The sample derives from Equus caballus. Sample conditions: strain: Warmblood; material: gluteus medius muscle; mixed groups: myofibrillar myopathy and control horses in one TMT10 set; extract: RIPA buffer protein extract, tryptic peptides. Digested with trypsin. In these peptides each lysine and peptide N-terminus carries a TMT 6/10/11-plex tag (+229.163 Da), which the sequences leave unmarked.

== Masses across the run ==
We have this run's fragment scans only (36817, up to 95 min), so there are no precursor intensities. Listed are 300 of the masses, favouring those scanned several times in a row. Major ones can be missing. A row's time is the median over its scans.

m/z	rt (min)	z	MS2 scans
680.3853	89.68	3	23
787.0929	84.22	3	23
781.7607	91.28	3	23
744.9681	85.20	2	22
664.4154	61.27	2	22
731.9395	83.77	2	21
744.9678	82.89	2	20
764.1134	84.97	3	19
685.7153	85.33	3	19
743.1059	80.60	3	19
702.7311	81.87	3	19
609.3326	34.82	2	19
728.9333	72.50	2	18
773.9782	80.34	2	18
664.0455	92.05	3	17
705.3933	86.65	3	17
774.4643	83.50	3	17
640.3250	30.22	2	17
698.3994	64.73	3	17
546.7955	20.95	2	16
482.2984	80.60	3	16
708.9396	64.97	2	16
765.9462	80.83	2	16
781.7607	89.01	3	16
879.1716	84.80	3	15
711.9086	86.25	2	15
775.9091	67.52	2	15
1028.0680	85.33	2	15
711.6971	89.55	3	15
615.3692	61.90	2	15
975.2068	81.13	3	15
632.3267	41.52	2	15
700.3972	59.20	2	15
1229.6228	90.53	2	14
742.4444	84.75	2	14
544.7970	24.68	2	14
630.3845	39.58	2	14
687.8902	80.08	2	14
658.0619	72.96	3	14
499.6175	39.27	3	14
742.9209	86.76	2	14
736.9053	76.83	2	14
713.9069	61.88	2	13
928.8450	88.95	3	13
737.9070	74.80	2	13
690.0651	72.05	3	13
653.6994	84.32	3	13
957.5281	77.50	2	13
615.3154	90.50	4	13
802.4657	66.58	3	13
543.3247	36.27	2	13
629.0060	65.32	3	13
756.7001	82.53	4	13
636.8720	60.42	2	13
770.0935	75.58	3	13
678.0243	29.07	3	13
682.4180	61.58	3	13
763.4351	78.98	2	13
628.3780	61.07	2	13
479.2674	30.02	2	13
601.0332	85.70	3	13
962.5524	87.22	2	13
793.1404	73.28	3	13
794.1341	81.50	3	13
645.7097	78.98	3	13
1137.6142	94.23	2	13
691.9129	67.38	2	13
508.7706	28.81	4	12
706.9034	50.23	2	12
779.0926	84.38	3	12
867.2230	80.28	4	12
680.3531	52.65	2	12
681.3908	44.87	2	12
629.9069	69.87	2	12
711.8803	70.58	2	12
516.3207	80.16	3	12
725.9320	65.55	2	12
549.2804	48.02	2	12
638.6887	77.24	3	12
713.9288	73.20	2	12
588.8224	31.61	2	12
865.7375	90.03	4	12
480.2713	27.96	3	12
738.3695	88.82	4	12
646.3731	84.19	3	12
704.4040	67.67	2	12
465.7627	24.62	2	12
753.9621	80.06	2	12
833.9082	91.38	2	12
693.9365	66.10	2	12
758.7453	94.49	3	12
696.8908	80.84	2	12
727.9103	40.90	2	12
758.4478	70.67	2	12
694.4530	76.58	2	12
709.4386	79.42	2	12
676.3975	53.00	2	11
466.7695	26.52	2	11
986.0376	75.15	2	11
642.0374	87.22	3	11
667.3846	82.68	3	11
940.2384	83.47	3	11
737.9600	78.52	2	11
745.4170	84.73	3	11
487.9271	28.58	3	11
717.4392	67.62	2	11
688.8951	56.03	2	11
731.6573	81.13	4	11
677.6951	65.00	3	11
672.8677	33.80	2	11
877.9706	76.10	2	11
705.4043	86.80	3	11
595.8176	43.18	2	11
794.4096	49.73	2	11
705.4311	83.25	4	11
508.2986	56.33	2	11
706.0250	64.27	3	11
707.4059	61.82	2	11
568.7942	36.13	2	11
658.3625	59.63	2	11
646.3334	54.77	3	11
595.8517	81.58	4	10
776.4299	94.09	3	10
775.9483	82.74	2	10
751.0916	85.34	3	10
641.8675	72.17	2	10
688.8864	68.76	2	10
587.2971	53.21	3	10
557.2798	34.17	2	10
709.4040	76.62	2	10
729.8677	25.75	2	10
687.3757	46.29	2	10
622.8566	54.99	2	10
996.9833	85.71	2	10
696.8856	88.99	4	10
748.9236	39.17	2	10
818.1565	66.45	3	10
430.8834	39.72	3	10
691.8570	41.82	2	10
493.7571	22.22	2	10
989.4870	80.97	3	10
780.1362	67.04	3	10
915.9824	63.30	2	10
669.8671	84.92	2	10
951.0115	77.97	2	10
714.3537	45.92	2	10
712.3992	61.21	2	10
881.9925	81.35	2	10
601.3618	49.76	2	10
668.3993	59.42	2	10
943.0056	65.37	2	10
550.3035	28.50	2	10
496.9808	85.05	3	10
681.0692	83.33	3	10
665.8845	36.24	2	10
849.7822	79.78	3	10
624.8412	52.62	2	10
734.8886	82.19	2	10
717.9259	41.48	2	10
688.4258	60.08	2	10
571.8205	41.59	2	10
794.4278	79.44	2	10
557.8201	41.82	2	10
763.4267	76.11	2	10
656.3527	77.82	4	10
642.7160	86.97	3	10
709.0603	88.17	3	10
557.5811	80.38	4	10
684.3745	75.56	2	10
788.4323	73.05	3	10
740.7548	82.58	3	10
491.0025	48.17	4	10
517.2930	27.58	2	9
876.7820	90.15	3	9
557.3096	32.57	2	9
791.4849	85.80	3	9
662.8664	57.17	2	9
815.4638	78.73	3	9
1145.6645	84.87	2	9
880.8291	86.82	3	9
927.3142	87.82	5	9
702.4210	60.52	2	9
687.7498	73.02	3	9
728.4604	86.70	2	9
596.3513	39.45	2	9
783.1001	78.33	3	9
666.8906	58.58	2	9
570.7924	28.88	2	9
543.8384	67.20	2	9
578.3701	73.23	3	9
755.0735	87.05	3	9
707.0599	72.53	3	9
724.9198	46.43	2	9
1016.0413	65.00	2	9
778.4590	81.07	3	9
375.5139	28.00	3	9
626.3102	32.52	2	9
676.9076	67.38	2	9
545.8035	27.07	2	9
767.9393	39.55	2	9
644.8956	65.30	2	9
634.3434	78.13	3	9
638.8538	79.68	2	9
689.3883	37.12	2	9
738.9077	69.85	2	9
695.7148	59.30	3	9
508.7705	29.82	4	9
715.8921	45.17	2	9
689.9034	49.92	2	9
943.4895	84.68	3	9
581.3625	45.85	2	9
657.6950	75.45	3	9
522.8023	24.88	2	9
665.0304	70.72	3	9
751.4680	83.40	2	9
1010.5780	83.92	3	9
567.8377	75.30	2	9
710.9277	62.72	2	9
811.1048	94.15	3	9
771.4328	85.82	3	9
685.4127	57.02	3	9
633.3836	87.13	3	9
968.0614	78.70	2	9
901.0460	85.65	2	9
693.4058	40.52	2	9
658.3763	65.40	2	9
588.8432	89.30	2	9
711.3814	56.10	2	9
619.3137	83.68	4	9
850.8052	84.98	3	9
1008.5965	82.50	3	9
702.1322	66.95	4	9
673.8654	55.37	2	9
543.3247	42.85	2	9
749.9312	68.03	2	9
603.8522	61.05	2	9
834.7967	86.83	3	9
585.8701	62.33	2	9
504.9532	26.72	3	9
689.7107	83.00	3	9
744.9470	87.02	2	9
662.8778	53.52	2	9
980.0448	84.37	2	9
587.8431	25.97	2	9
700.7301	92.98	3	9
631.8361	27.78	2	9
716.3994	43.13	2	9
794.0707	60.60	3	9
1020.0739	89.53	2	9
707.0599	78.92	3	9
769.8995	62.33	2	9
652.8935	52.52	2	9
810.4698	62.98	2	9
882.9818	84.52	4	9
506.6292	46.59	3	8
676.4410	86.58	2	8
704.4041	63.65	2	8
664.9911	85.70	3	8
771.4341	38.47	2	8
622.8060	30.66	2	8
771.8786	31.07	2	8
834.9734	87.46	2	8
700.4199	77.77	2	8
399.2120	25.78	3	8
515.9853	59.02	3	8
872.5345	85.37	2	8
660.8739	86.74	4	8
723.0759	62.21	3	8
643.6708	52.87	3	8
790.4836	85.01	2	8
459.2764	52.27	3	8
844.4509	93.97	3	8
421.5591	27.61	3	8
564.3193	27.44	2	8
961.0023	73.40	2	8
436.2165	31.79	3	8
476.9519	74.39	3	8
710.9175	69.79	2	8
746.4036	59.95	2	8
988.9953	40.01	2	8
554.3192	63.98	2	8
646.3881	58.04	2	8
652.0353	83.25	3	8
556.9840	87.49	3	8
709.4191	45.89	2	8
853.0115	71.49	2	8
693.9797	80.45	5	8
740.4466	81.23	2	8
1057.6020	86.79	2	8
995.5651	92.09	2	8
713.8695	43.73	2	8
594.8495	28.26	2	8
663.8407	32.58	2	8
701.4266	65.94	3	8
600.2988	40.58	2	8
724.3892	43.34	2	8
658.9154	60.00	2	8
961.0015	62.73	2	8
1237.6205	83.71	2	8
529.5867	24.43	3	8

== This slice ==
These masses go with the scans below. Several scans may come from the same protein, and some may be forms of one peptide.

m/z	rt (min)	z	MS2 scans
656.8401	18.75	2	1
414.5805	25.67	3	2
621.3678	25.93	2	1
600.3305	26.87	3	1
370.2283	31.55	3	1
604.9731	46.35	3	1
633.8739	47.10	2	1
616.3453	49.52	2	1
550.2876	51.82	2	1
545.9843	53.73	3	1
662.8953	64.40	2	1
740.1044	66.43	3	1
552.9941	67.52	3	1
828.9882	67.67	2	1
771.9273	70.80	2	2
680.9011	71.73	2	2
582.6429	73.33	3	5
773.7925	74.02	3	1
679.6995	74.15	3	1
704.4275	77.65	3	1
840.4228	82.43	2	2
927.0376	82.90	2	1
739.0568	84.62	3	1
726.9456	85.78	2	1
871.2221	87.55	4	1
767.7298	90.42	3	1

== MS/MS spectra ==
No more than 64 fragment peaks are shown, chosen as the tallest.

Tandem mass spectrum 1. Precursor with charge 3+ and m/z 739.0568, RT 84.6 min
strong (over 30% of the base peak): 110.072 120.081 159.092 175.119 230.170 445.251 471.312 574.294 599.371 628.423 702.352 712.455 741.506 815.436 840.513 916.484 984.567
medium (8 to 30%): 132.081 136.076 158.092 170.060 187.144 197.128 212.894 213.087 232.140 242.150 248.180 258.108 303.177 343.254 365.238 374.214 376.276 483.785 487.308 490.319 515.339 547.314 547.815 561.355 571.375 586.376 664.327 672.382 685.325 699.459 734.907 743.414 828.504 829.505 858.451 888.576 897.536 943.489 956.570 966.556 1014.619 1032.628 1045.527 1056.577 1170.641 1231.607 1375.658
What each peak is: 175.119 -> y1+, 232.140 -> y2+, 303.177 -> y3+, 374.214 -> y4+, 445.251 -> y5+, 574.294 -> y6+, 702.352 -> y7+, 815.436 -> y8+, 916.484 -> y9+, 1045.527 -> y10+, 1231.607 -> y11+, 1375.658 -> y13+, 343.254 -> b1+, 471.312 -> b2+, 599.371 -> b3+, 712.455 -> b4+, 840.513 -> b5+, 897.536 -> b6+, 984.567 -> b7+, 1170.641 -> b8+, 158.092 -> y1-NH3+, 685.325 -> y7-NH3+, 966.556 -> b7-H2O+, 571.375 -> a3+, 956.570 -> a7+, 242.150 -> int(QL), 258.108 -> int(QE), 159.092 -> imm(W), 230.170 -> cleaved tag
Suggested sequence: LQQLQGSWETLQEAAAGR [confident, 99%]

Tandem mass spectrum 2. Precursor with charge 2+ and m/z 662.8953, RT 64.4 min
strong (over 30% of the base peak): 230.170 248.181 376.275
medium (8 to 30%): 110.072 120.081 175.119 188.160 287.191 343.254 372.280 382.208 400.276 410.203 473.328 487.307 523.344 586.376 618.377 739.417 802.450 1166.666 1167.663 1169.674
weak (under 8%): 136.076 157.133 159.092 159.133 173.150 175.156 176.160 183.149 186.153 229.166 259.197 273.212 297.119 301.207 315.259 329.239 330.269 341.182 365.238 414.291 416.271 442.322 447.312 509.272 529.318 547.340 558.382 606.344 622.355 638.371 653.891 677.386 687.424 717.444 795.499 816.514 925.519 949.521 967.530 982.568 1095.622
What each peak is: 376.275 -> y1+, 523.344 -> y2+, 638.371 -> y3+, 739.417 -> y4+, 925.519 -> y6+, 287.191 -> b1+, 400.276 -> b2+, 487.307 -> b3+, 586.376 -> b4+, 687.424 -> b5+, 802.450 -> b6+, 949.521 -> b7+, 259.197 -> a1+, 372.280 -> a2+, 558.382 -> a4+, 653.891 -> parent-H2O++, 120.081 -> imm(F), 230.170 -> cleaved tag
Suggested sequence: GLSVTDFK [confident, 99%]

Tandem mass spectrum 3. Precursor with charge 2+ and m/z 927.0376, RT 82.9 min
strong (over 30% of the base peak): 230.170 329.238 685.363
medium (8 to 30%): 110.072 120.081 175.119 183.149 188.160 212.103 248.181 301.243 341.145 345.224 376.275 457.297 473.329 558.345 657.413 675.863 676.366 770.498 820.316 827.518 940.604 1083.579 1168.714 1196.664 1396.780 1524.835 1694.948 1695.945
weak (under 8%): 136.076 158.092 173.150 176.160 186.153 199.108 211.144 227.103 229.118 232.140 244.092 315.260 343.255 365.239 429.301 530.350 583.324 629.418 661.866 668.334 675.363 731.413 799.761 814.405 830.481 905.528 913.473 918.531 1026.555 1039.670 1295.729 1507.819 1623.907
What each peak is: 175.119 -> y1+, 232.140 -> y2+, 345.224 -> y3+, 685.363 -> y6+, 814.405 -> y7+, 913.473 -> y8+, 1026.555 -> y9+, 1083.579 -> y10+, 1196.664 -> y11+, 1295.729 -> y12+, 1396.780 -> y13+, 1524.835 -> y14+, 329.238 -> b1+, 457.297 -> b2+, 558.345 -> b3+, 657.413 -> b4+, 770.498 -> b5+, 827.518 -> b6+, 940.604 -> b7+, 1039.670 -> b8+, 1168.714 -> b9+, 158.092 -> y1-NH3+, 668.334 -> y6-NH3+, 1507.819 -> y14-NH3+, 301.243 -> a1+, 429.301 -> a2+, 530.350 -> a3+, 629.418 -> a4+, 918.531 -> parent-NH3++, 199.108 -> int(EP-CO), 212.103 -> int(PN), 227.103 -> int(EP), 229.118 -> int(VE), 244.092 -> int(NE), 341.145 -> int(EPN), 230.170 -> cleaved tag
Suggested sequence: VQTVLGLVEPNELGR [confident, 99%]

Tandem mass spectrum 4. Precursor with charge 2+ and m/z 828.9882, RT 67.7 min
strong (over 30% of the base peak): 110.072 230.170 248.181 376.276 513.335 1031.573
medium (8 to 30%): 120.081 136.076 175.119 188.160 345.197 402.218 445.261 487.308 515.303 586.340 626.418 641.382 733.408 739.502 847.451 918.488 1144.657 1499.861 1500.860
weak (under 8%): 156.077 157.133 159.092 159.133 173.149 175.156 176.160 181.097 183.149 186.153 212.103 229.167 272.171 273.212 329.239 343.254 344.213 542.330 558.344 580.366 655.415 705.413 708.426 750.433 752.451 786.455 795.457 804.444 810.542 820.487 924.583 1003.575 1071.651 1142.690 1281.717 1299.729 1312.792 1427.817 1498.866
What each peak is: 376.276 -> y1+, 513.335 -> y2+, 626.418 -> y3+, 739.502 -> y4+, 810.542 -> y5+, 924.583 -> y6+, 1071.651 -> y7+, 1142.690 -> y8+, 1312.792 -> y10+, 345.197 -> b1+, 402.218 -> b2+, 515.303 -> b3+, 586.340 -> b4+, 733.408 -> b5+, 847.451 -> b6+, 918.488 -> b7+, 1031.573 -> b8+, 1144.657 -> b9+, 1281.717 -> b10+, 487.308 -> a3+, 558.344 -> a4+, 705.413 -> a5+, 1003.575 -> a8+, 820.487 -> parent-NH3++, 110.072 -> imm(H), 120.081 -> imm(F), 230.170 -> cleaved tag
Suggested sequence: DGLAFNALIHK [confident, 99%]

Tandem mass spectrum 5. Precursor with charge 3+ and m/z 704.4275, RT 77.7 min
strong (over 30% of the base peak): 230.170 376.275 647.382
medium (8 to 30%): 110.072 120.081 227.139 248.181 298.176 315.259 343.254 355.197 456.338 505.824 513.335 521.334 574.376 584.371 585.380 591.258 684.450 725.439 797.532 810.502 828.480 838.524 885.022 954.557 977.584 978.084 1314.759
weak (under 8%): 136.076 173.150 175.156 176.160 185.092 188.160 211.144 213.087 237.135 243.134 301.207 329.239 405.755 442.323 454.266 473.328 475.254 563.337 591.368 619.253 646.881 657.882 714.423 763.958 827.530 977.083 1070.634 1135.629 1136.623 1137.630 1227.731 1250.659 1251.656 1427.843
What each peak is: 376.275 -> y1+, 574.376 -> y3+, 827.530 -> y5+, 521.334 -> y7++, 1227.731 -> y9+, 1314.759 -> y10+, 657.882 -> y10++, 1427.843 -> y11+, 714.423 -> y11++, 763.958 -> y12++, 828.480 -> y13++, 885.022 -> y14++, 343.254 -> b1+, 456.338 -> b2+, 585.380 -> b3+, 684.450 -> b4+, 797.532 -> b5+, 1070.634 -> b8+, 810.502 -> y5-NH3+, 405.755 -> y5-NH3++, 315.259 -> a1+, 230.170 -> cleaved tag
Suggested sequence: LLEVLSGETLPRPTK [confident, 99%]

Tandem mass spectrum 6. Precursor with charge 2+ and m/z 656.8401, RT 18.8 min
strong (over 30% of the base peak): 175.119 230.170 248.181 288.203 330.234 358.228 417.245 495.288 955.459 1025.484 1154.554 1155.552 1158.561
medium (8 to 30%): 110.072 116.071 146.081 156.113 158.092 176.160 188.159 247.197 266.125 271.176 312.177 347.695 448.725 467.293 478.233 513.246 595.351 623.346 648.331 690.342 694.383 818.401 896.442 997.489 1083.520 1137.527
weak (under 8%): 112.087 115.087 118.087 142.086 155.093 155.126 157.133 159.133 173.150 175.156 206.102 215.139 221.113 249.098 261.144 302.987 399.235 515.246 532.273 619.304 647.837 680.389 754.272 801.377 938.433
What each peak is: 175.119 -> y1+, 288.203 -> y2+, 417.245 -> y3+, 532.273 -> y4+, 619.304 -> y5+, 690.342 -> y6+, 818.401 -> y7+, 955.459 -> y8+, 478.233 -> y8++, 358.228 -> b1+, 495.288 -> b2+, 623.346 -> b3+, 694.383 -> b4+, 347.695 -> b4++, 896.442 -> b6+, 448.725 -> b6++, 1025.484 -> b7+, 513.246 -> b7++, 158.092 -> y1-NH3+, 271.176 -> y2-NH3+, 399.235 -> y3-H2O+, 515.246 -> y4-NH3+, 801.377 -> y7-NH3+, 938.433 -> y8-NH3+, 330.234 -> a1+, 467.293 -> a2+, 595.351 -> a3+, 997.489 -> a7+, 647.837 -> parent-H2O++, 648.331 -> parent-NH3++, 266.125 -> int(HQ), 110.072 -> imm(H), 112.087 -> imm(R-NH3), 230.170 -> cleaved tag
Suggested sequence: QHQASDEIR [confident, 99%]

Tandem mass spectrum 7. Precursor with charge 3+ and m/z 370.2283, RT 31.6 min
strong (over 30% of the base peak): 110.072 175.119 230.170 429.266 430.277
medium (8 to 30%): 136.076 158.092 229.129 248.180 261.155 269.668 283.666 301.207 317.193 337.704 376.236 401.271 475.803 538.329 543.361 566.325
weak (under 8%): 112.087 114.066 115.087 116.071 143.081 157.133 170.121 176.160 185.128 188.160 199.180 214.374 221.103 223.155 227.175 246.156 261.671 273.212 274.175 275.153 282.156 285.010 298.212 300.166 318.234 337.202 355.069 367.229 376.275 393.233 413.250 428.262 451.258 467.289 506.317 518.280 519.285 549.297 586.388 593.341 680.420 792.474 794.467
What each peak is: 175.119 -> y1+, 246.156 -> y2+, 317.193 -> y3+, 430.277 -> y4+, 543.361 -> y5+, 680.420 -> y6+, 301.207 -> b1+, 429.266 -> b2+, 566.325 -> b3+, 283.666 -> b3++, 158.092 -> y1-NH3+, 229.129 -> y2-NH3+, 300.166 -> y3-NH3+, 413.250 -> y4-NH3+, 549.297 -> b3-NH3+, 275.153 -> b3-NH3++, 273.212 -> a1+, 401.271 -> a2+, 538.329 -> a3+, 115.087 -> int(AA-CO), 143.081 -> int(AA), 157.133 -> int(LA-CO), 185.128 -> int(LA), 199.180 -> int(LL-CO), 227.175 -> int(LL), 298.212 -> int(LLA), 110.072 -> imm(H), 112.087 -> imm(R-NH3), 230.170 -> cleaved tag
Suggested sequence: AQHLLAAR [confident, 99%]

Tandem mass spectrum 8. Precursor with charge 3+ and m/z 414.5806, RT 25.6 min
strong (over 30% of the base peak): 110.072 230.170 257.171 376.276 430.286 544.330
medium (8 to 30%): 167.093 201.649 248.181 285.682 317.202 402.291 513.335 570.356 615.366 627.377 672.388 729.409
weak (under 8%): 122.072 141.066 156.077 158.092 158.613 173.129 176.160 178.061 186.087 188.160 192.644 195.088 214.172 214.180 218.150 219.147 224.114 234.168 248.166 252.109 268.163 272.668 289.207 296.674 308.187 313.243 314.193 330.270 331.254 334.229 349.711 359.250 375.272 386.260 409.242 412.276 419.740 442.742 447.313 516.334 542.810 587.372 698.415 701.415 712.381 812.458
What each peak is: 376.276 -> y1+, 513.335 -> y2+, 257.171 -> y2++, 570.356 -> y3+, 285.682 -> y3++, 627.377 -> y4+, 314.193 -> y4++, 698.415 -> y5+, 349.711 -> y5++, 812.458 -> y6+, 317.202 -> b1+, 430.286 -> b2+, 544.330 -> b3+, 615.366 -> b4+, 672.388 -> b5+, 729.409 -> b6+, 359.250 -> y1-NH3+, 412.276 -> b2-H2O+, 712.381 -> b6-NH3+, 289.207 -> a1+, 402.291 -> a2+, 516.334 -> a3+, 587.372 -> a4+, 701.415 -> a6+, 158.092 -> int(NA-CO), 167.093 -> int(GH-CO), 186.087 -> int(NA), 195.088 -> int(GH), 252.109 -> int(GGH), 110.072 -> imm(H), 230.170 -> cleaved tag
Suggested sequence: SINAGGHK [confident, 99%]

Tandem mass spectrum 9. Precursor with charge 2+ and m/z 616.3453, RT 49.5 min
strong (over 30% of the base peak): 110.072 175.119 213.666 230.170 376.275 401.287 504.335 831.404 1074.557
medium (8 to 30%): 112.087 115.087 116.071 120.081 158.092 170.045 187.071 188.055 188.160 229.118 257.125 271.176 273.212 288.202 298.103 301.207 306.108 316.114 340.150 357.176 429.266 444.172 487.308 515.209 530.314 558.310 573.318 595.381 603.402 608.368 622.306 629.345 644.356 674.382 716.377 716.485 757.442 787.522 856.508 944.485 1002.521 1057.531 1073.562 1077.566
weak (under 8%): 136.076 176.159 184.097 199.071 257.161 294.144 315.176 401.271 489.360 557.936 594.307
What each peak is: 175.119 -> y1+, 288.202 -> y2+, 401.287 -> y3+, 674.382 -> y6+, 301.207 -> b1+, 429.266 -> b2+, 558.310 -> b3+, 629.345 -> b4+, 716.377 -> b5+, 831.404 -> b6+, 944.485 -> b7+, 158.092 -> y1-NH3+, 271.176 -> y2-NH3+, 273.212 -> a1+, 401.271 -> a2+, 530.314 -> a3+, 112.087 -> imm(R-NH3), 230.170 -> cleaved tag
Suggested sequence: AQEASDLLR [confident, 99%]

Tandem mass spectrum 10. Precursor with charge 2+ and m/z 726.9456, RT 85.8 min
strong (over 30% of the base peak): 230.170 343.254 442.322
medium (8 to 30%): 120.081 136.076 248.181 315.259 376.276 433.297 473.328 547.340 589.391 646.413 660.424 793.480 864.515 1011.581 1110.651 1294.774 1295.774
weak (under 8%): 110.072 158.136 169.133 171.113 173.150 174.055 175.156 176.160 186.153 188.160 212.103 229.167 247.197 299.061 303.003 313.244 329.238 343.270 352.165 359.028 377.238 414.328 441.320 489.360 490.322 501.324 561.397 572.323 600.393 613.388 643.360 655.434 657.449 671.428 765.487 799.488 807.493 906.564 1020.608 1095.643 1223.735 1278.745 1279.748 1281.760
What each peak is: 376.276 -> y1+, 433.297 -> y2+, 547.340 -> y3+, 660.424 -> y4+, 807.493 -> y5+, 864.515 -> y6+, 1011.581 -> y7+, 1110.651 -> y8+, 343.254 -> b1+, 442.322 -> b2+, 589.391 -> b3+, 646.413 -> b4+, 793.480 -> b5+, 906.564 -> b6+, 1020.608 -> b7+, 315.259 -> a1+, 414.328 -> a2+, 561.397 -> a3+, 765.487 -> a5+, 352.165 -> int(FGF), 120.081 -> imm(F), 230.170 -> cleaved tag
Suggested sequence: LVFGFLNGK [confident, 99%]

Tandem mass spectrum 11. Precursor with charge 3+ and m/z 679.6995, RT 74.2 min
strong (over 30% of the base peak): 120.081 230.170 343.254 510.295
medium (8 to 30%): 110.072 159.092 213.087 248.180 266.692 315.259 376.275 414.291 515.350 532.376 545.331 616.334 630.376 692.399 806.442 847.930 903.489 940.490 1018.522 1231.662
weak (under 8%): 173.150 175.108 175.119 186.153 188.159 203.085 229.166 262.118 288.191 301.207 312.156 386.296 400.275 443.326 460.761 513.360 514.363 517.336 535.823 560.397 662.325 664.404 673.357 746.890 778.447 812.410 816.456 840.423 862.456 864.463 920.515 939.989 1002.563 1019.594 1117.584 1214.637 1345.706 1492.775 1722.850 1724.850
What each peak is: 376.275 -> y1+, 532.376 -> y2+, 266.692 -> y2++, 920.515 -> y5+, 460.761 -> y5++, 510.295 -> y6++, 1231.662 -> y8+, 616.334 -> y8++, 1345.706 -> y9+, 673.357 -> y9++, 1492.775 -> y10+, 746.890 -> y10++, 812.410 -> y11++, 847.930 -> y12++, 343.254 -> b1+, 414.291 -> b2+, 545.331 -> b3+, 692.399 -> b4+, 806.442 -> b5+, 903.489 -> b6+, 1018.522 -> b7+, 1117.584 -> b8+, 514.363 -> y2-H2O+, 515.350 -> y2-NH3+, 630.376 -> y3-NH3+, 816.456 -> y4-NH3+, 1002.563 -> y6-NH3+, 1214.637 -> y8-NH3+, 315.259 -> a1+, 386.296 -> a2+, 517.336 -> a3+, 664.404 -> a4+, 778.447 -> a5+, 203.085 -> int(AM), 213.087 -> int(PD), 262.118 -> int(FN), 312.156 -> int(PDV), 120.081 -> imm(F), 159.092 -> imm(W), 230.170 -> cleaved tag
Suggested sequence: LAMFNPDVSWDRK [confident, 99%]

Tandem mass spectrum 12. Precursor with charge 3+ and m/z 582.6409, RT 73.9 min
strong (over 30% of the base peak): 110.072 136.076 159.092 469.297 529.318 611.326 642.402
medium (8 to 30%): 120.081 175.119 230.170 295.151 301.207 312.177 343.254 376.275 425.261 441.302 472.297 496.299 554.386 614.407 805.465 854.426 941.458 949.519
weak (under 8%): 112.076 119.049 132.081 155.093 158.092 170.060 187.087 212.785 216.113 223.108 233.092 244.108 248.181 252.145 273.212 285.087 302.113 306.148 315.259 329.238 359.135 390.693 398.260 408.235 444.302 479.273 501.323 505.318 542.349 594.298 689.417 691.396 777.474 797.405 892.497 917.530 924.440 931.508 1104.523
What each peak is: 175.119 -> y1+, 312.177 -> y2+, 425.261 -> y3+, 496.299 -> y4+, 611.326 -> y5+, 797.405 -> y6+, 854.426 -> y7+, 941.458 -> y8+, 1104.523 -> y9+, 343.254 -> b1+, 472.297 -> b2+, 529.318 -> b3+, 642.402 -> b4+, 805.465 -> b5+, 892.497 -> b6+, 949.519 -> b7+, 158.092 -> y1-NH3+, 295.151 -> y2-NH3+, 408.235 -> y3-NH3+, 479.273 -> y4-NH3+, 594.298 -> y5-NH3+, 390.693 -> y6-NH3++, 924.440 -> y8-NH3+, 931.508 -> b7-H2O+, 315.259 -> a1+, 444.302 -> a2+, 501.323 -> a3+, 614.407 -> a4+, 777.474 -> a5+, 216.113 -> int(GW-CO), 244.108 -> int(GW), 302.113 -> int(WD), 359.135 -> int(GWD), 110.072 -> imm(H), 136.076 -> imm(Y), 159.092 -> imm(W), 230.170 -> cleaved tag
Suggested sequence: LEGLYSGWDALHR [confident, 99%]
Probably mixed in: LAQFVEHWEK (3+), giving 376.275 -> y1+, 505.318 -> y2+, 542.349 -> b3+, 689.417 -> b4+, 691.396 -> y3+, 917.530 -> b6+

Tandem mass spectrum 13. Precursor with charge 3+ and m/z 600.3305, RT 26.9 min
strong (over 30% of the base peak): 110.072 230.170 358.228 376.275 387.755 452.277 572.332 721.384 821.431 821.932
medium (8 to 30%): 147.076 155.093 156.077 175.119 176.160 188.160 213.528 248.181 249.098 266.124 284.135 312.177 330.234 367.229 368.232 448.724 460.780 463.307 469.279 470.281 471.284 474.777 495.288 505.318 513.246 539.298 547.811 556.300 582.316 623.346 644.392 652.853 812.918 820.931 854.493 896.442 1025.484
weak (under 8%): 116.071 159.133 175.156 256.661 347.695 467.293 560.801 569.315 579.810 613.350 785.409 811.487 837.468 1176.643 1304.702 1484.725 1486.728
Relative to scan 6, the neutral mass is about 486.30 Da heavier. Recurring here: scan 6's b1+, b2+, b3+, b4++, b6+, b6++, b7+ and b7++. Shifted by that mass, divided by the ion's charge: that scan's y6+ to 1176.643 (y8+ here), y7+ to 1304.702 (y9+ here), y8++ to 721.384 (y10++ here).
What each peak is: 376.275 -> y1+, 505.318 -> y2+, 387.755 -> y4++, 452.277 -> y5++, 1176.643 -> y8+, 1304.702 -> y9+, 652.853 -> y9++, 721.384 -> y10++, 358.228 -> b1+, 495.288 -> b2+, 623.346 -> b3+, 312.177 -> b3++, 347.695 -> b4++, 896.442 -> b6+, 448.724 -> b6++, 1025.484 -> b7+, 513.246 -> b7++, 644.392 -> y3-NH3+, 330.234 -> a1+, 467.293 -> a2+, 266.124 -> int(HQ), 110.072 -> imm(H), 230.170 -> cleaved tag
Suggested sequence: QHQASDEIREK [confident, 99%]

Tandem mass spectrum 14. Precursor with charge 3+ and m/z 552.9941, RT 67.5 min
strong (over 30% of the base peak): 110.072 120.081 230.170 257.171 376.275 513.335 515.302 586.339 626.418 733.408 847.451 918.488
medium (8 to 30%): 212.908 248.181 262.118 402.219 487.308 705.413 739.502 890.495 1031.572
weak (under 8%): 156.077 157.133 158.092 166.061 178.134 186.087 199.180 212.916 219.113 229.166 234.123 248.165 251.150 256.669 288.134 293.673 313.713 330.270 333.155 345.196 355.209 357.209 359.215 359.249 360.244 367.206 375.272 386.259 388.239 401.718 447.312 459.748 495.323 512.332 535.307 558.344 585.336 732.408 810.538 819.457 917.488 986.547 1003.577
The same neutral mass as scan 4, at another charge and at about the same time. The peaks in common include scan 4's b6+, b7+, b8+, y1+, y2+, y3+, y4+ and y5+.
What each peak is: 376.275 -> y1+, 513.335 -> y2+, 257.171 -> y2++, 626.418 -> y3+, 313.713 -> y3++, 739.502 -> y4+, 810.538 -> y5+, 345.196 -> b1+, 402.219 -> b2+, 515.302 -> b3+, 586.339 -> b4+, 733.408 -> b5+, 847.451 -> b6+, 918.488 -> b7+, 1031.572 -> b8+, 359.249 -> y1-NH3+, 495.323 -> y2-H2O+, 487.308 -> a3+, 558.344 -> a4+, 705.413 -> a5+, 819.457 -> a6+, 890.495 -> a7+, 1003.577 -> a8+, 158.092 -> int(NA-CO), 186.087 -> int(NA), 219.113 -> int(AF), 234.123 -> int(FN-CO), 251.150 -> int(IH), 262.118 -> int(FN), 333.155 -> int(AFN), 110.072 -> imm(H), 120.081 -> imm(F), 230.170 -> cleaved tag
Suggested sequence: DGLAFNALIHK [confident, 99%]

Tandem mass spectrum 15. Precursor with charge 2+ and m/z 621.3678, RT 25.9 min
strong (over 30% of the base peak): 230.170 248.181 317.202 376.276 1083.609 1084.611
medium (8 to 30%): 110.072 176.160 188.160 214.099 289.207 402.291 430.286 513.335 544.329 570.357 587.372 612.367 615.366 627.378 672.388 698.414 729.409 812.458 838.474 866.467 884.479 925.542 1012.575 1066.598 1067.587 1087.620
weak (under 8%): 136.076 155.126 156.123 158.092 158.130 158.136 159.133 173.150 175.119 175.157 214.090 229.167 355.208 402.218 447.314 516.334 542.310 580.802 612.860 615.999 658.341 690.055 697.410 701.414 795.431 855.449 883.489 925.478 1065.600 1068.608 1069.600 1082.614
Same neutral mass as scan 8, at another charge and at about the same time. Shared peaks include scan 8's b5+, b6+, y1+, y2+, y3+, y4+, y5+ and y6+.
What each peak is: 376.276 -> y1+, 513.335 -> y2+, 570.357 -> y3+, 627.378 -> y4+, 698.414 -> y5+, 812.458 -> y6+, 925.542 -> y7+, 317.202 -> b1+, 430.286 -> b2+, 544.329 -> b3+, 615.366 -> b4+, 672.388 -> b5+, 729.409 -> b6+, 866.467 -> b7+, 795.431 -> y6-NH3+, 289.207 -> a1+, 402.291 -> a2+, 516.334 -> a3+, 587.372 -> a4+, 701.414 -> a6+, 838.474 -> a7+, 612.367 -> parent-H2O++, 612.860 -> parent-NH3++, 110.072 -> imm(H), 230.170 -> cleaved tag
Suggested sequence: SINAGGHK [confident, 99%]

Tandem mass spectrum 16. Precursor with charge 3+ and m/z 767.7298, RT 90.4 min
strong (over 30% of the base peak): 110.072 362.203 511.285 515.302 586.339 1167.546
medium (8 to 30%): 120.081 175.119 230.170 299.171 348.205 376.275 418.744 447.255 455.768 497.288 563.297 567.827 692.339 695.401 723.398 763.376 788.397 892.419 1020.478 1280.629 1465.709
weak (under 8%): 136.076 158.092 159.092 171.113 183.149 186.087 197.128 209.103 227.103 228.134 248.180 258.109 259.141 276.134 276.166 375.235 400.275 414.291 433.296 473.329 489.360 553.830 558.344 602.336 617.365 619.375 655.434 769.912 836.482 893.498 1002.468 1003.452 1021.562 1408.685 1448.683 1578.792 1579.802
What each peak is: 175.119 -> y1+, 276.166 -> y2+, 375.235 -> y3+, 563.297 -> y5+, 692.339 -> y6+, 763.376 -> y7+, 892.419 -> y8+, 1020.478 -> y9+, 1167.546 -> y10+, 1280.629 -> y11+, 1408.685 -> y12+, 1465.709 -> y13+, 1578.792 -> y14+, 400.275 -> b2+, 515.302 -> b3+, 586.339 -> b4+, 723.398 -> b5+, 362.203 -> b5++, 836.482 -> b6+, 418.744 -> b6++, 893.498 -> b7+, 447.255 -> b7++, 1021.562 -> b8+, 511.285 -> b8++, 567.827 -> b9++, 769.912 -> b12++, 158.092 -> y1-NH3+, 259.141 -> y2-NH3+, 1002.468 -> y9-H2O+, 1003.452 -> y9-NH3+, 1448.683 -> y13-NH3+, 497.288 -> b3-H2O+, 558.344 -> a4+, 695.401 -> a5+, 171.113 -> int(LG), 186.087 -> int(GQ), 209.103 -> int(AH), 258.109 -> int(QE), 276.134 -> int(FQ), 299.171 -> int(LGQ), 110.072 -> imm(H), 120.081 -> imm(F), 230.170 -> cleaved tag, 1579.802 -> y14+ isotope
Suggested sequence: GLDAHLGQIFQEAEGMVTR [confident, 99%]

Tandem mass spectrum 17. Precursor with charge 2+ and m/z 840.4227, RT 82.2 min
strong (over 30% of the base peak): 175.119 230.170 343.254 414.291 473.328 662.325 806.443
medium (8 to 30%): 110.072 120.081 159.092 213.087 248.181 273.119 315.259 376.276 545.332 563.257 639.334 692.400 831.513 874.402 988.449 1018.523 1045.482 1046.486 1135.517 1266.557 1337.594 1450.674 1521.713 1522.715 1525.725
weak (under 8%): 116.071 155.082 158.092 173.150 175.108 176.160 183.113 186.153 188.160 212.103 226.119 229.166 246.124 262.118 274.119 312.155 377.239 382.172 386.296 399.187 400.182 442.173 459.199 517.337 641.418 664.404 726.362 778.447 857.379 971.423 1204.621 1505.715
Relative to scan 11, the neutral mass is about 357.25 Da lighter. Shared peaks include scan 11's b1+, b2+, b3+, b4+, b5+ and b7+. Moved by the same mass: scan 11's y5+ to 563.257 (y4+ here), y8+ to 874.402 (y7+ here), y9+ to 988.449 (y8+ here), y10+ to 1135.517 (y9+ here).
What each peak is: 175.119 -> y1+, 563.257 -> y4+, 662.325 -> y5+, 874.402 -> y7+, 988.449 -> y8+, 1135.517 -> y9+, 1266.557 -> y10+, 1337.594 -> y11+, 343.254 -> b1+, 414.291 -> b2+, 545.332 -> b3+, 692.400 -> b4+, 806.443 -> b5+, 1018.523 -> b7+, 1204.621 -> b9+, 158.092 -> y1-NH3+, 273.119 -> y2-NH3+, 459.199 -> y3-NH3+, 857.379 -> y7-NH3+, 971.423 -> y8-NH3+, 315.259 -> a1+, 386.296 -> a2+, 517.337 -> a3+, 664.404 -> a4+, 778.447 -> a5+, 212.103 -> int(NP), 213.087 -> int(PD), 246.124 -> int(SW-CO), 262.118 -> int(FN), 274.119 -> int(SW), 312.155 -> int(PDV), 399.187 -> int(PDVS), 120.081 -> imm(F), 159.092 -> imm(W), 230.170 -> cleaved tag
Suggested sequence: LAMFNPDVSWDR [confident, 99%]

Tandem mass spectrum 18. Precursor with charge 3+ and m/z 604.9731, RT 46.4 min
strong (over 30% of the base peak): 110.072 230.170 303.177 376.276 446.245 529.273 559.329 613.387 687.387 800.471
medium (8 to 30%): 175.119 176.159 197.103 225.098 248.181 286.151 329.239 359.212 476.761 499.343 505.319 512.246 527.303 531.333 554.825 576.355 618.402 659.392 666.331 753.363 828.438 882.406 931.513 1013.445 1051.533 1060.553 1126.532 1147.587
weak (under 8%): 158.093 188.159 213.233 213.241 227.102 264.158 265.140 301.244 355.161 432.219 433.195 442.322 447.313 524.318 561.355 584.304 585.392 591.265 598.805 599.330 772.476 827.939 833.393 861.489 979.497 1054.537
What each peak is: 175.119 -> y1+, 303.177 -> y2+, 432.219 -> y3+, 529.273 -> y4+, 265.140 -> y4++, 666.331 -> y5+, 753.363 -> y6+, 882.406 -> y7+, 1013.445 -> y8+, 1126.532 -> y9+, 359.212 -> b1+, 446.245 -> b2+, 559.329 -> b3+, 687.387 -> b4+, 800.471 -> b5+, 931.513 -> b6+, 1060.553 -> b7+, 1147.587 -> b8+, 158.093 -> y1-NH3+, 286.151 -> y2-NH3+, 512.246 -> y4-NH3+, 433.195 -> y7-NH3++, 531.333 -> a3+, 659.392 -> a4+, 772.476 -> a5+, 197.103 -> int(SH-CO), 225.098 -> int(SH), 227.102 -> int(PE), 355.161 -> int(PEQ), 110.072 -> imm(H), 230.170 -> cleaved tag
Suggested sequence: ESLQLMESHPEQR [confident, 99%]

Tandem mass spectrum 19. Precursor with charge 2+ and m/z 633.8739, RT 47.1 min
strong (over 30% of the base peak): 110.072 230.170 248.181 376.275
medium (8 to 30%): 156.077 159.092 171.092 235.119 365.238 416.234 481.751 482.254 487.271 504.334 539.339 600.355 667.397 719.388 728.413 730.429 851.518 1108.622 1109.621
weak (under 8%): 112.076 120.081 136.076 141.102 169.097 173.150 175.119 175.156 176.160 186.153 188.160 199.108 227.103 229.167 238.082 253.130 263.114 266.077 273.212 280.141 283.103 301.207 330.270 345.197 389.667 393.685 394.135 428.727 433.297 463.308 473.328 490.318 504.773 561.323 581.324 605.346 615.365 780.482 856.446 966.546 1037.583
What each peak is: 376.275 -> y1+, 539.339 -> y2+, 667.397 -> y3+, 780.482 -> y4+, 851.518 -> y5+, 966.546 -> y6+, 301.207 -> b1+, 416.234 -> b2+, 487.271 -> b3+, 600.355 -> b4+, 728.413 -> b5+, 273.212 -> a1+, 136.076 -> imm(Y), 230.170 -> cleaved tag
Suggested sequence: ADAIQYK [confident, 99%]

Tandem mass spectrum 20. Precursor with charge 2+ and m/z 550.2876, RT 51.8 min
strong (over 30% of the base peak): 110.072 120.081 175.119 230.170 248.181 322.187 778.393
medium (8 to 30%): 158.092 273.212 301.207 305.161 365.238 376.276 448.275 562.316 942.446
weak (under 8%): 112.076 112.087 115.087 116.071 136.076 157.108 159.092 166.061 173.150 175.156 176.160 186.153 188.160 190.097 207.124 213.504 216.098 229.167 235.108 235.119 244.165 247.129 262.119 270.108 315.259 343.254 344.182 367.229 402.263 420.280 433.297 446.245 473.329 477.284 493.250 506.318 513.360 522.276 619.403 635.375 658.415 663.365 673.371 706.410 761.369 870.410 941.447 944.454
What each peak is: 175.119 -> y1+, 322.187 -> y2+, 301.207 -> b1+, 448.275 -> b2+, 562.316 -> b3+, 663.365 -> b4+, 778.393 -> b5+, 157.108 -> y1-H2O+, 158.092 -> y1-NH3+, 305.161 -> y2-NH3+, 761.369 -> b5-NH3+, 273.212 -> a1+, 420.280 -> a2+, 635.375 -> a4+, 216.098 -> int(NT), 262.119 -> int(FN), 112.087 -> imm(R-NH3), 120.081 -> imm(F), 230.170 -> cleaved tag
Suggested sequence: AFNTDFR [confident, 99%]

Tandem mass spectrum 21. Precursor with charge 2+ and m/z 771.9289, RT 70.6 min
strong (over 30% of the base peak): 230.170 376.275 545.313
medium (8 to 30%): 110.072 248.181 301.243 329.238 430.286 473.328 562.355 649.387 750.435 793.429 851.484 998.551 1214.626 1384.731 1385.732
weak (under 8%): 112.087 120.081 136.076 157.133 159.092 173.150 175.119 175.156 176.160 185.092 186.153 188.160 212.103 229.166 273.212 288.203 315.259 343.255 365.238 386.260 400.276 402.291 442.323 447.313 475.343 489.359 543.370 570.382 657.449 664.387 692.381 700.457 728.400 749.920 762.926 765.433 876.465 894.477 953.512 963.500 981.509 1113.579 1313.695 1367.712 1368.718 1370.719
What each peak is: 376.275 -> y1+, 562.355 -> y2+, 649.387 -> y3+, 750.435 -> y4+, 851.484 -> y5+, 998.551 -> y6+, 1113.579 -> y7+, 1214.626 -> y8+, 329.238 -> b1+, 430.286 -> b2+, 545.313 -> b3+, 692.381 -> b4+, 793.429 -> b5+, 894.477 -> b6+, 981.509 -> b7+, 876.465 -> b6-H2O+, 963.500 -> b7-H2O+, 301.243 -> a1+, 402.291 -> a2+, 664.387 -> a4+, 765.433 -> a5+, 953.512 -> a7+, 762.926 -> parent-H2O++, 120.081 -> imm(F), 159.092 -> imm(W), 230.170 -> cleaved tag
Suggested sequence: VTDFTTSWK [confident, 99%]

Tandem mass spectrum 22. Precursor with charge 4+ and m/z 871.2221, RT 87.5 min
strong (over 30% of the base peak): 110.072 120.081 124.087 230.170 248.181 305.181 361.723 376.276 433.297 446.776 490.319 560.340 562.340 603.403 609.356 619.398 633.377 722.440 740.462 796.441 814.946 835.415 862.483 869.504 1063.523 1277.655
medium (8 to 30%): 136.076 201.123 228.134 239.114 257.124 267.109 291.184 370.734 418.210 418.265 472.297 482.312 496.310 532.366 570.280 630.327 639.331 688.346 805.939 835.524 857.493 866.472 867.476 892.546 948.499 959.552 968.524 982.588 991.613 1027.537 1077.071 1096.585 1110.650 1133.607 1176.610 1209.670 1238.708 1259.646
What each peak is: 376.276 -> y1+, 562.340 -> y3+, 633.377 -> y4+, 796.441 -> y5+, 867.476 -> y6+, 968.524 -> y7+, 1096.585 -> y8+, 1209.670 -> y9+, 472.297 -> b2+, 609.356 -> b3+, 305.181 -> b3++, 722.440 -> b4+, 361.723 -> b4++, 835.524 -> b5+, 418.265 -> b5++, 892.546 -> b6+, 446.776 -> b6++, 991.613 -> b7+, 496.310 -> b7++, 560.340 -> b8++, 228.134 -> int(VQ), 239.114 -> int(TH), 257.124 -> int(QQ), 110.072 -> imm(H), 120.081 -> imm(F), 136.076 -> imm(Y), 230.170 -> cleaved tag
Suggested sequence: ELHLLGVQVQQFQDVATHLQTAYAGEK [confident, 99%]
Probably mixed in: NENTFLDLTVQQIEHLNK (3+), giving 490.319 -> y2+, 603.403 -> y3+, 688.346 -> b4+, 740.462 -> y4+, 835.415 -> b5+, 869.504 -> y5+, 948.499 -> b6+, 982.588 -> y6+, 1063.523 -> b7+, 1110.650 -> y7+, 1176.610 -> b8+, 1238.708 -> y8+, 1277.655 -> b9+

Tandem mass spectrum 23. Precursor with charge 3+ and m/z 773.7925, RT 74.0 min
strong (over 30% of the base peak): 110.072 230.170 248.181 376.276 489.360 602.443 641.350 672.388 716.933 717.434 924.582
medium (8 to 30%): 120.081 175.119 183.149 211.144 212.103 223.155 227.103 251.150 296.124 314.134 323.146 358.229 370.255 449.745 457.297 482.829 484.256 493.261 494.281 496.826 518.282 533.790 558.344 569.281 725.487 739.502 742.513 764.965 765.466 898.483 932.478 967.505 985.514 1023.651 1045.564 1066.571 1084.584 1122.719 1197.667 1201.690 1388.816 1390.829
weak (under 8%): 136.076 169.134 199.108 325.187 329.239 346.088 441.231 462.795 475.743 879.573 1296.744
What each peak is: 376.276 -> y1+, 489.360 -> y2+, 602.443 -> y3+, 739.502 -> y4+, 370.255 -> y4++, 924.582 -> y6+, 462.795 -> y6++, 1023.651 -> y7+, 1122.719 -> y8+, 358.229 -> b1+, 457.297 -> b2+, 558.344 -> b3+, 672.388 -> b4+, 898.483 -> b6+, 985.514 -> b7+, 1084.584 -> b8+, 1197.667 -> b9+, 1296.744 -> b10+, 967.505 -> b7-H2O+, 1066.571 -> b8-H2O+, 199.108 -> int(PE-CO), 212.103 -> int(NP), 223.155 -> int(HI-CO), 227.103 -> int(PE), 251.150 -> int(HI), 296.124 -> int(PES-H2O), 314.134 -> int(PES), 323.146 -> int(GQH), 110.072 -> imm(H), 230.170 -> cleaved tag
Suggested sequence: QVTNPESVLVVGQHILK [confident, 99%]

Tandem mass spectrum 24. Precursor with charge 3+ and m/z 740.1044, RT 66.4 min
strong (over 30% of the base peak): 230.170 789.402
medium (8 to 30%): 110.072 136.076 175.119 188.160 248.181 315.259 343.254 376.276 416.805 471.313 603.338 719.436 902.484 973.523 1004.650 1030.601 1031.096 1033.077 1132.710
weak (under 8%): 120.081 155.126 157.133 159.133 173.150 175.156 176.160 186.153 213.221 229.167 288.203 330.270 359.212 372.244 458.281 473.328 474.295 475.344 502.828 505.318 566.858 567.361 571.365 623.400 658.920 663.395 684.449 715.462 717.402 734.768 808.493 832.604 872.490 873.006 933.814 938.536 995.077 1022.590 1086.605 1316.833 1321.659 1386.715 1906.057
What each peak is: 376.276 -> y1+, 475.344 -> y2+, 832.604 -> y3+, 416.805 -> y3++, 1004.650 -> y5+, 502.828 -> y5++, 1132.710 -> y6+, 566.858 -> y6++, 623.400 -> y7++, 1316.833 -> y8+, 658.920 -> y8++, 715.462 -> y9++, 808.493 -> y11++, 938.536 -> y13++, 343.254 -> b1+, 474.295 -> b2+, 603.338 -> b3+, 789.402 -> b5+, 902.484 -> b6+, 973.523 -> b7+, 1086.605 -> b8+, 1386.715 -> b11+, 872.490 -> b12++, 315.259 -> a1+, 230.170 -> cleaved tag, 567.361 -> y6++ isotope, 873.006 -> b12++ isotope
Suggested sequence: LMEADIAIQGDKVK [confident, 99%]

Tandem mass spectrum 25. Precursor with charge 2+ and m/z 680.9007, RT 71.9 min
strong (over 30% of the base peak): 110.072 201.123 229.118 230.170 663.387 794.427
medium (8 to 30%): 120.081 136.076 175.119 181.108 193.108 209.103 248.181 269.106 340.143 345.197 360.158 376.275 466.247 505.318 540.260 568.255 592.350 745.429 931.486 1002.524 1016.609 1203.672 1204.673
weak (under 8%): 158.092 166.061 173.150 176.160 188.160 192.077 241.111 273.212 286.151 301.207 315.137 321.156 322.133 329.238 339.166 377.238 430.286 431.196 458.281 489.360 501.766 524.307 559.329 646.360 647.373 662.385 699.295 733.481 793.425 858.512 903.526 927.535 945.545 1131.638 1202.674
What each peak is: 175.119 -> y1+, 903.526 -> y8+, 1016.609 -> y9+, 345.197 -> b1+, 458.281 -> b2+, 559.329 -> b3+, 646.360 -> b4+, 745.429 -> b5+, 858.512 -> b6+, 945.545 -> b7+, 158.092 -> y1-NH3+, 286.151 -> y2-NH3+, 927.535 -> b7-H2O+, 430.286 -> a2+, 230.170 -> cleaved tag, 647.373 -> b4+ isotope
Suggested sequence: DLTSVLSLQR [probable, 90%]

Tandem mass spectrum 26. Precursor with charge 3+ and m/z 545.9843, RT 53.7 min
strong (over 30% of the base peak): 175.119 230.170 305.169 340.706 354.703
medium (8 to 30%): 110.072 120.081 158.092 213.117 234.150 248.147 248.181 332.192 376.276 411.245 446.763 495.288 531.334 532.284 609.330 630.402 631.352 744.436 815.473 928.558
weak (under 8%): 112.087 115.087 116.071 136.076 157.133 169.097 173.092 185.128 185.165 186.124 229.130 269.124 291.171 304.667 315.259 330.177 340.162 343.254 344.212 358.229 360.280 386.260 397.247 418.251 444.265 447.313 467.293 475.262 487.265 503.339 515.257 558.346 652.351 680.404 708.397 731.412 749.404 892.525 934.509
What each peak is: 175.119 -> y1+, 475.262 -> y5+, 532.284 -> y6+, 631.352 -> y7+, 744.436 -> y8+, 815.473 -> y9+, 928.558 -> y10+, 358.229 -> b2+, 495.288 -> b3+, 248.147 -> b3++, 609.330 -> b4+, 305.169 -> b4++, 708.397 -> b5+, 354.703 -> b5++, 411.245 -> b6++, 892.525 -> b7+, 446.763 -> b7++, 158.092 -> y1-NH3+, 229.130 -> y2-NH3+, 330.177 -> y3-NH3+, 515.257 -> y6-NH3+, 467.293 -> a3+, 680.404 -> a5+, 157.133 -> int(IA-CO), 173.092 -> int(AT), 185.128 -> int(IA), 110.072 -> imm(H), 112.087 -> imm(R-NH3), 230.170 -> cleaved tag
Suggested sequence: AGHNVIALVGGATAR [confident, 99%]

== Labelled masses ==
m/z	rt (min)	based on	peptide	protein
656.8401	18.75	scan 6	QHQASDEIR	SPTB
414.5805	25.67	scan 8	SINAGGHK	VDAC2
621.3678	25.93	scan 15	SINAGGHK	VDAC2
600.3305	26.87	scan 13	QHQASDEIREK	SPTB
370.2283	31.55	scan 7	AQHLLAAR	SPTB
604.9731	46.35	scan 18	ESLQLMESHPEQR	SPTB
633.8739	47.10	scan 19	ADAIQYK	SPTB
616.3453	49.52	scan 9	AQEASDLLR	SPTB
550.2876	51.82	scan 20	AFNTDFR	IVD
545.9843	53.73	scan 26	AGHNVIALVGGATAR	YARS2
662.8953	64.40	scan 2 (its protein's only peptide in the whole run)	GLSVTDFK	AIMP2 (rests on one peptide)
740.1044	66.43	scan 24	LMEADIAIQGDKVK	SPTB
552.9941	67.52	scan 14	DGLAFNALIHK	SPTB
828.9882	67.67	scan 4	DGLAFNALIHK	SPTB
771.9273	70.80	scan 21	VTDFTTSWK	SPTB
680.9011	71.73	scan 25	DLTSVLSLQR	SPTB
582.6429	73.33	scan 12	LEGLYSGWDALHR	SPTB
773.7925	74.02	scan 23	QVTNPESVLVVGQHILK	YARS2
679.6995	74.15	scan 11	LAMFNPDVSWDRK	NDUFA4
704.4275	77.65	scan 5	LLEVLSGETLPRPTK	SPTB
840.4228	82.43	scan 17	LAMFNPDVSWDR	NDUFA4
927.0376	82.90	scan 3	VQTVLGLVEPNELGR	PTER
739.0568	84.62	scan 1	LQQLQGSWETLQEAAAGR	SPTB
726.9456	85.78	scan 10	LVFGFLNGK	Purine nucleoside phosphorylase (F7AZD1)
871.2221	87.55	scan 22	ELHLLGVQVQQFQDVATHLQTAYAGEK	SPTB
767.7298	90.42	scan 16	GLDAHLGQIFQEAEGMVTR	SPTB

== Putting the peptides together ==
- Scans 1, 4, 5, 6, 7, 9, 12, 13, 14, 16, 18, 19, 21, 22, 24 and 25: 15 peptides of Spectrin beta chain (SPTB, A0A3Q2HTV6). These scans cover residues 91-105, 195-214, 572-585, 668-677, 688-706, 1017-1029, 1143-1155, 1263-1271, 1372-1379, 1559-1576, 1844-1877 and 1973-1983 of its 2342 residues.
- Scans 11 and 17: 2 peptides of Cytochrome c oxidase subunit NDUFA4 (NDUFA4, F6ZIP2). These scans cover residues 36-48 of its 82 residues.
- Scans 23 and 26: 2 peptides of Tyrosine--tRNA ligase (YARS2, A0A9L0QZW0). These scans cover residues 105-119 and 448-464 of its 485 residues.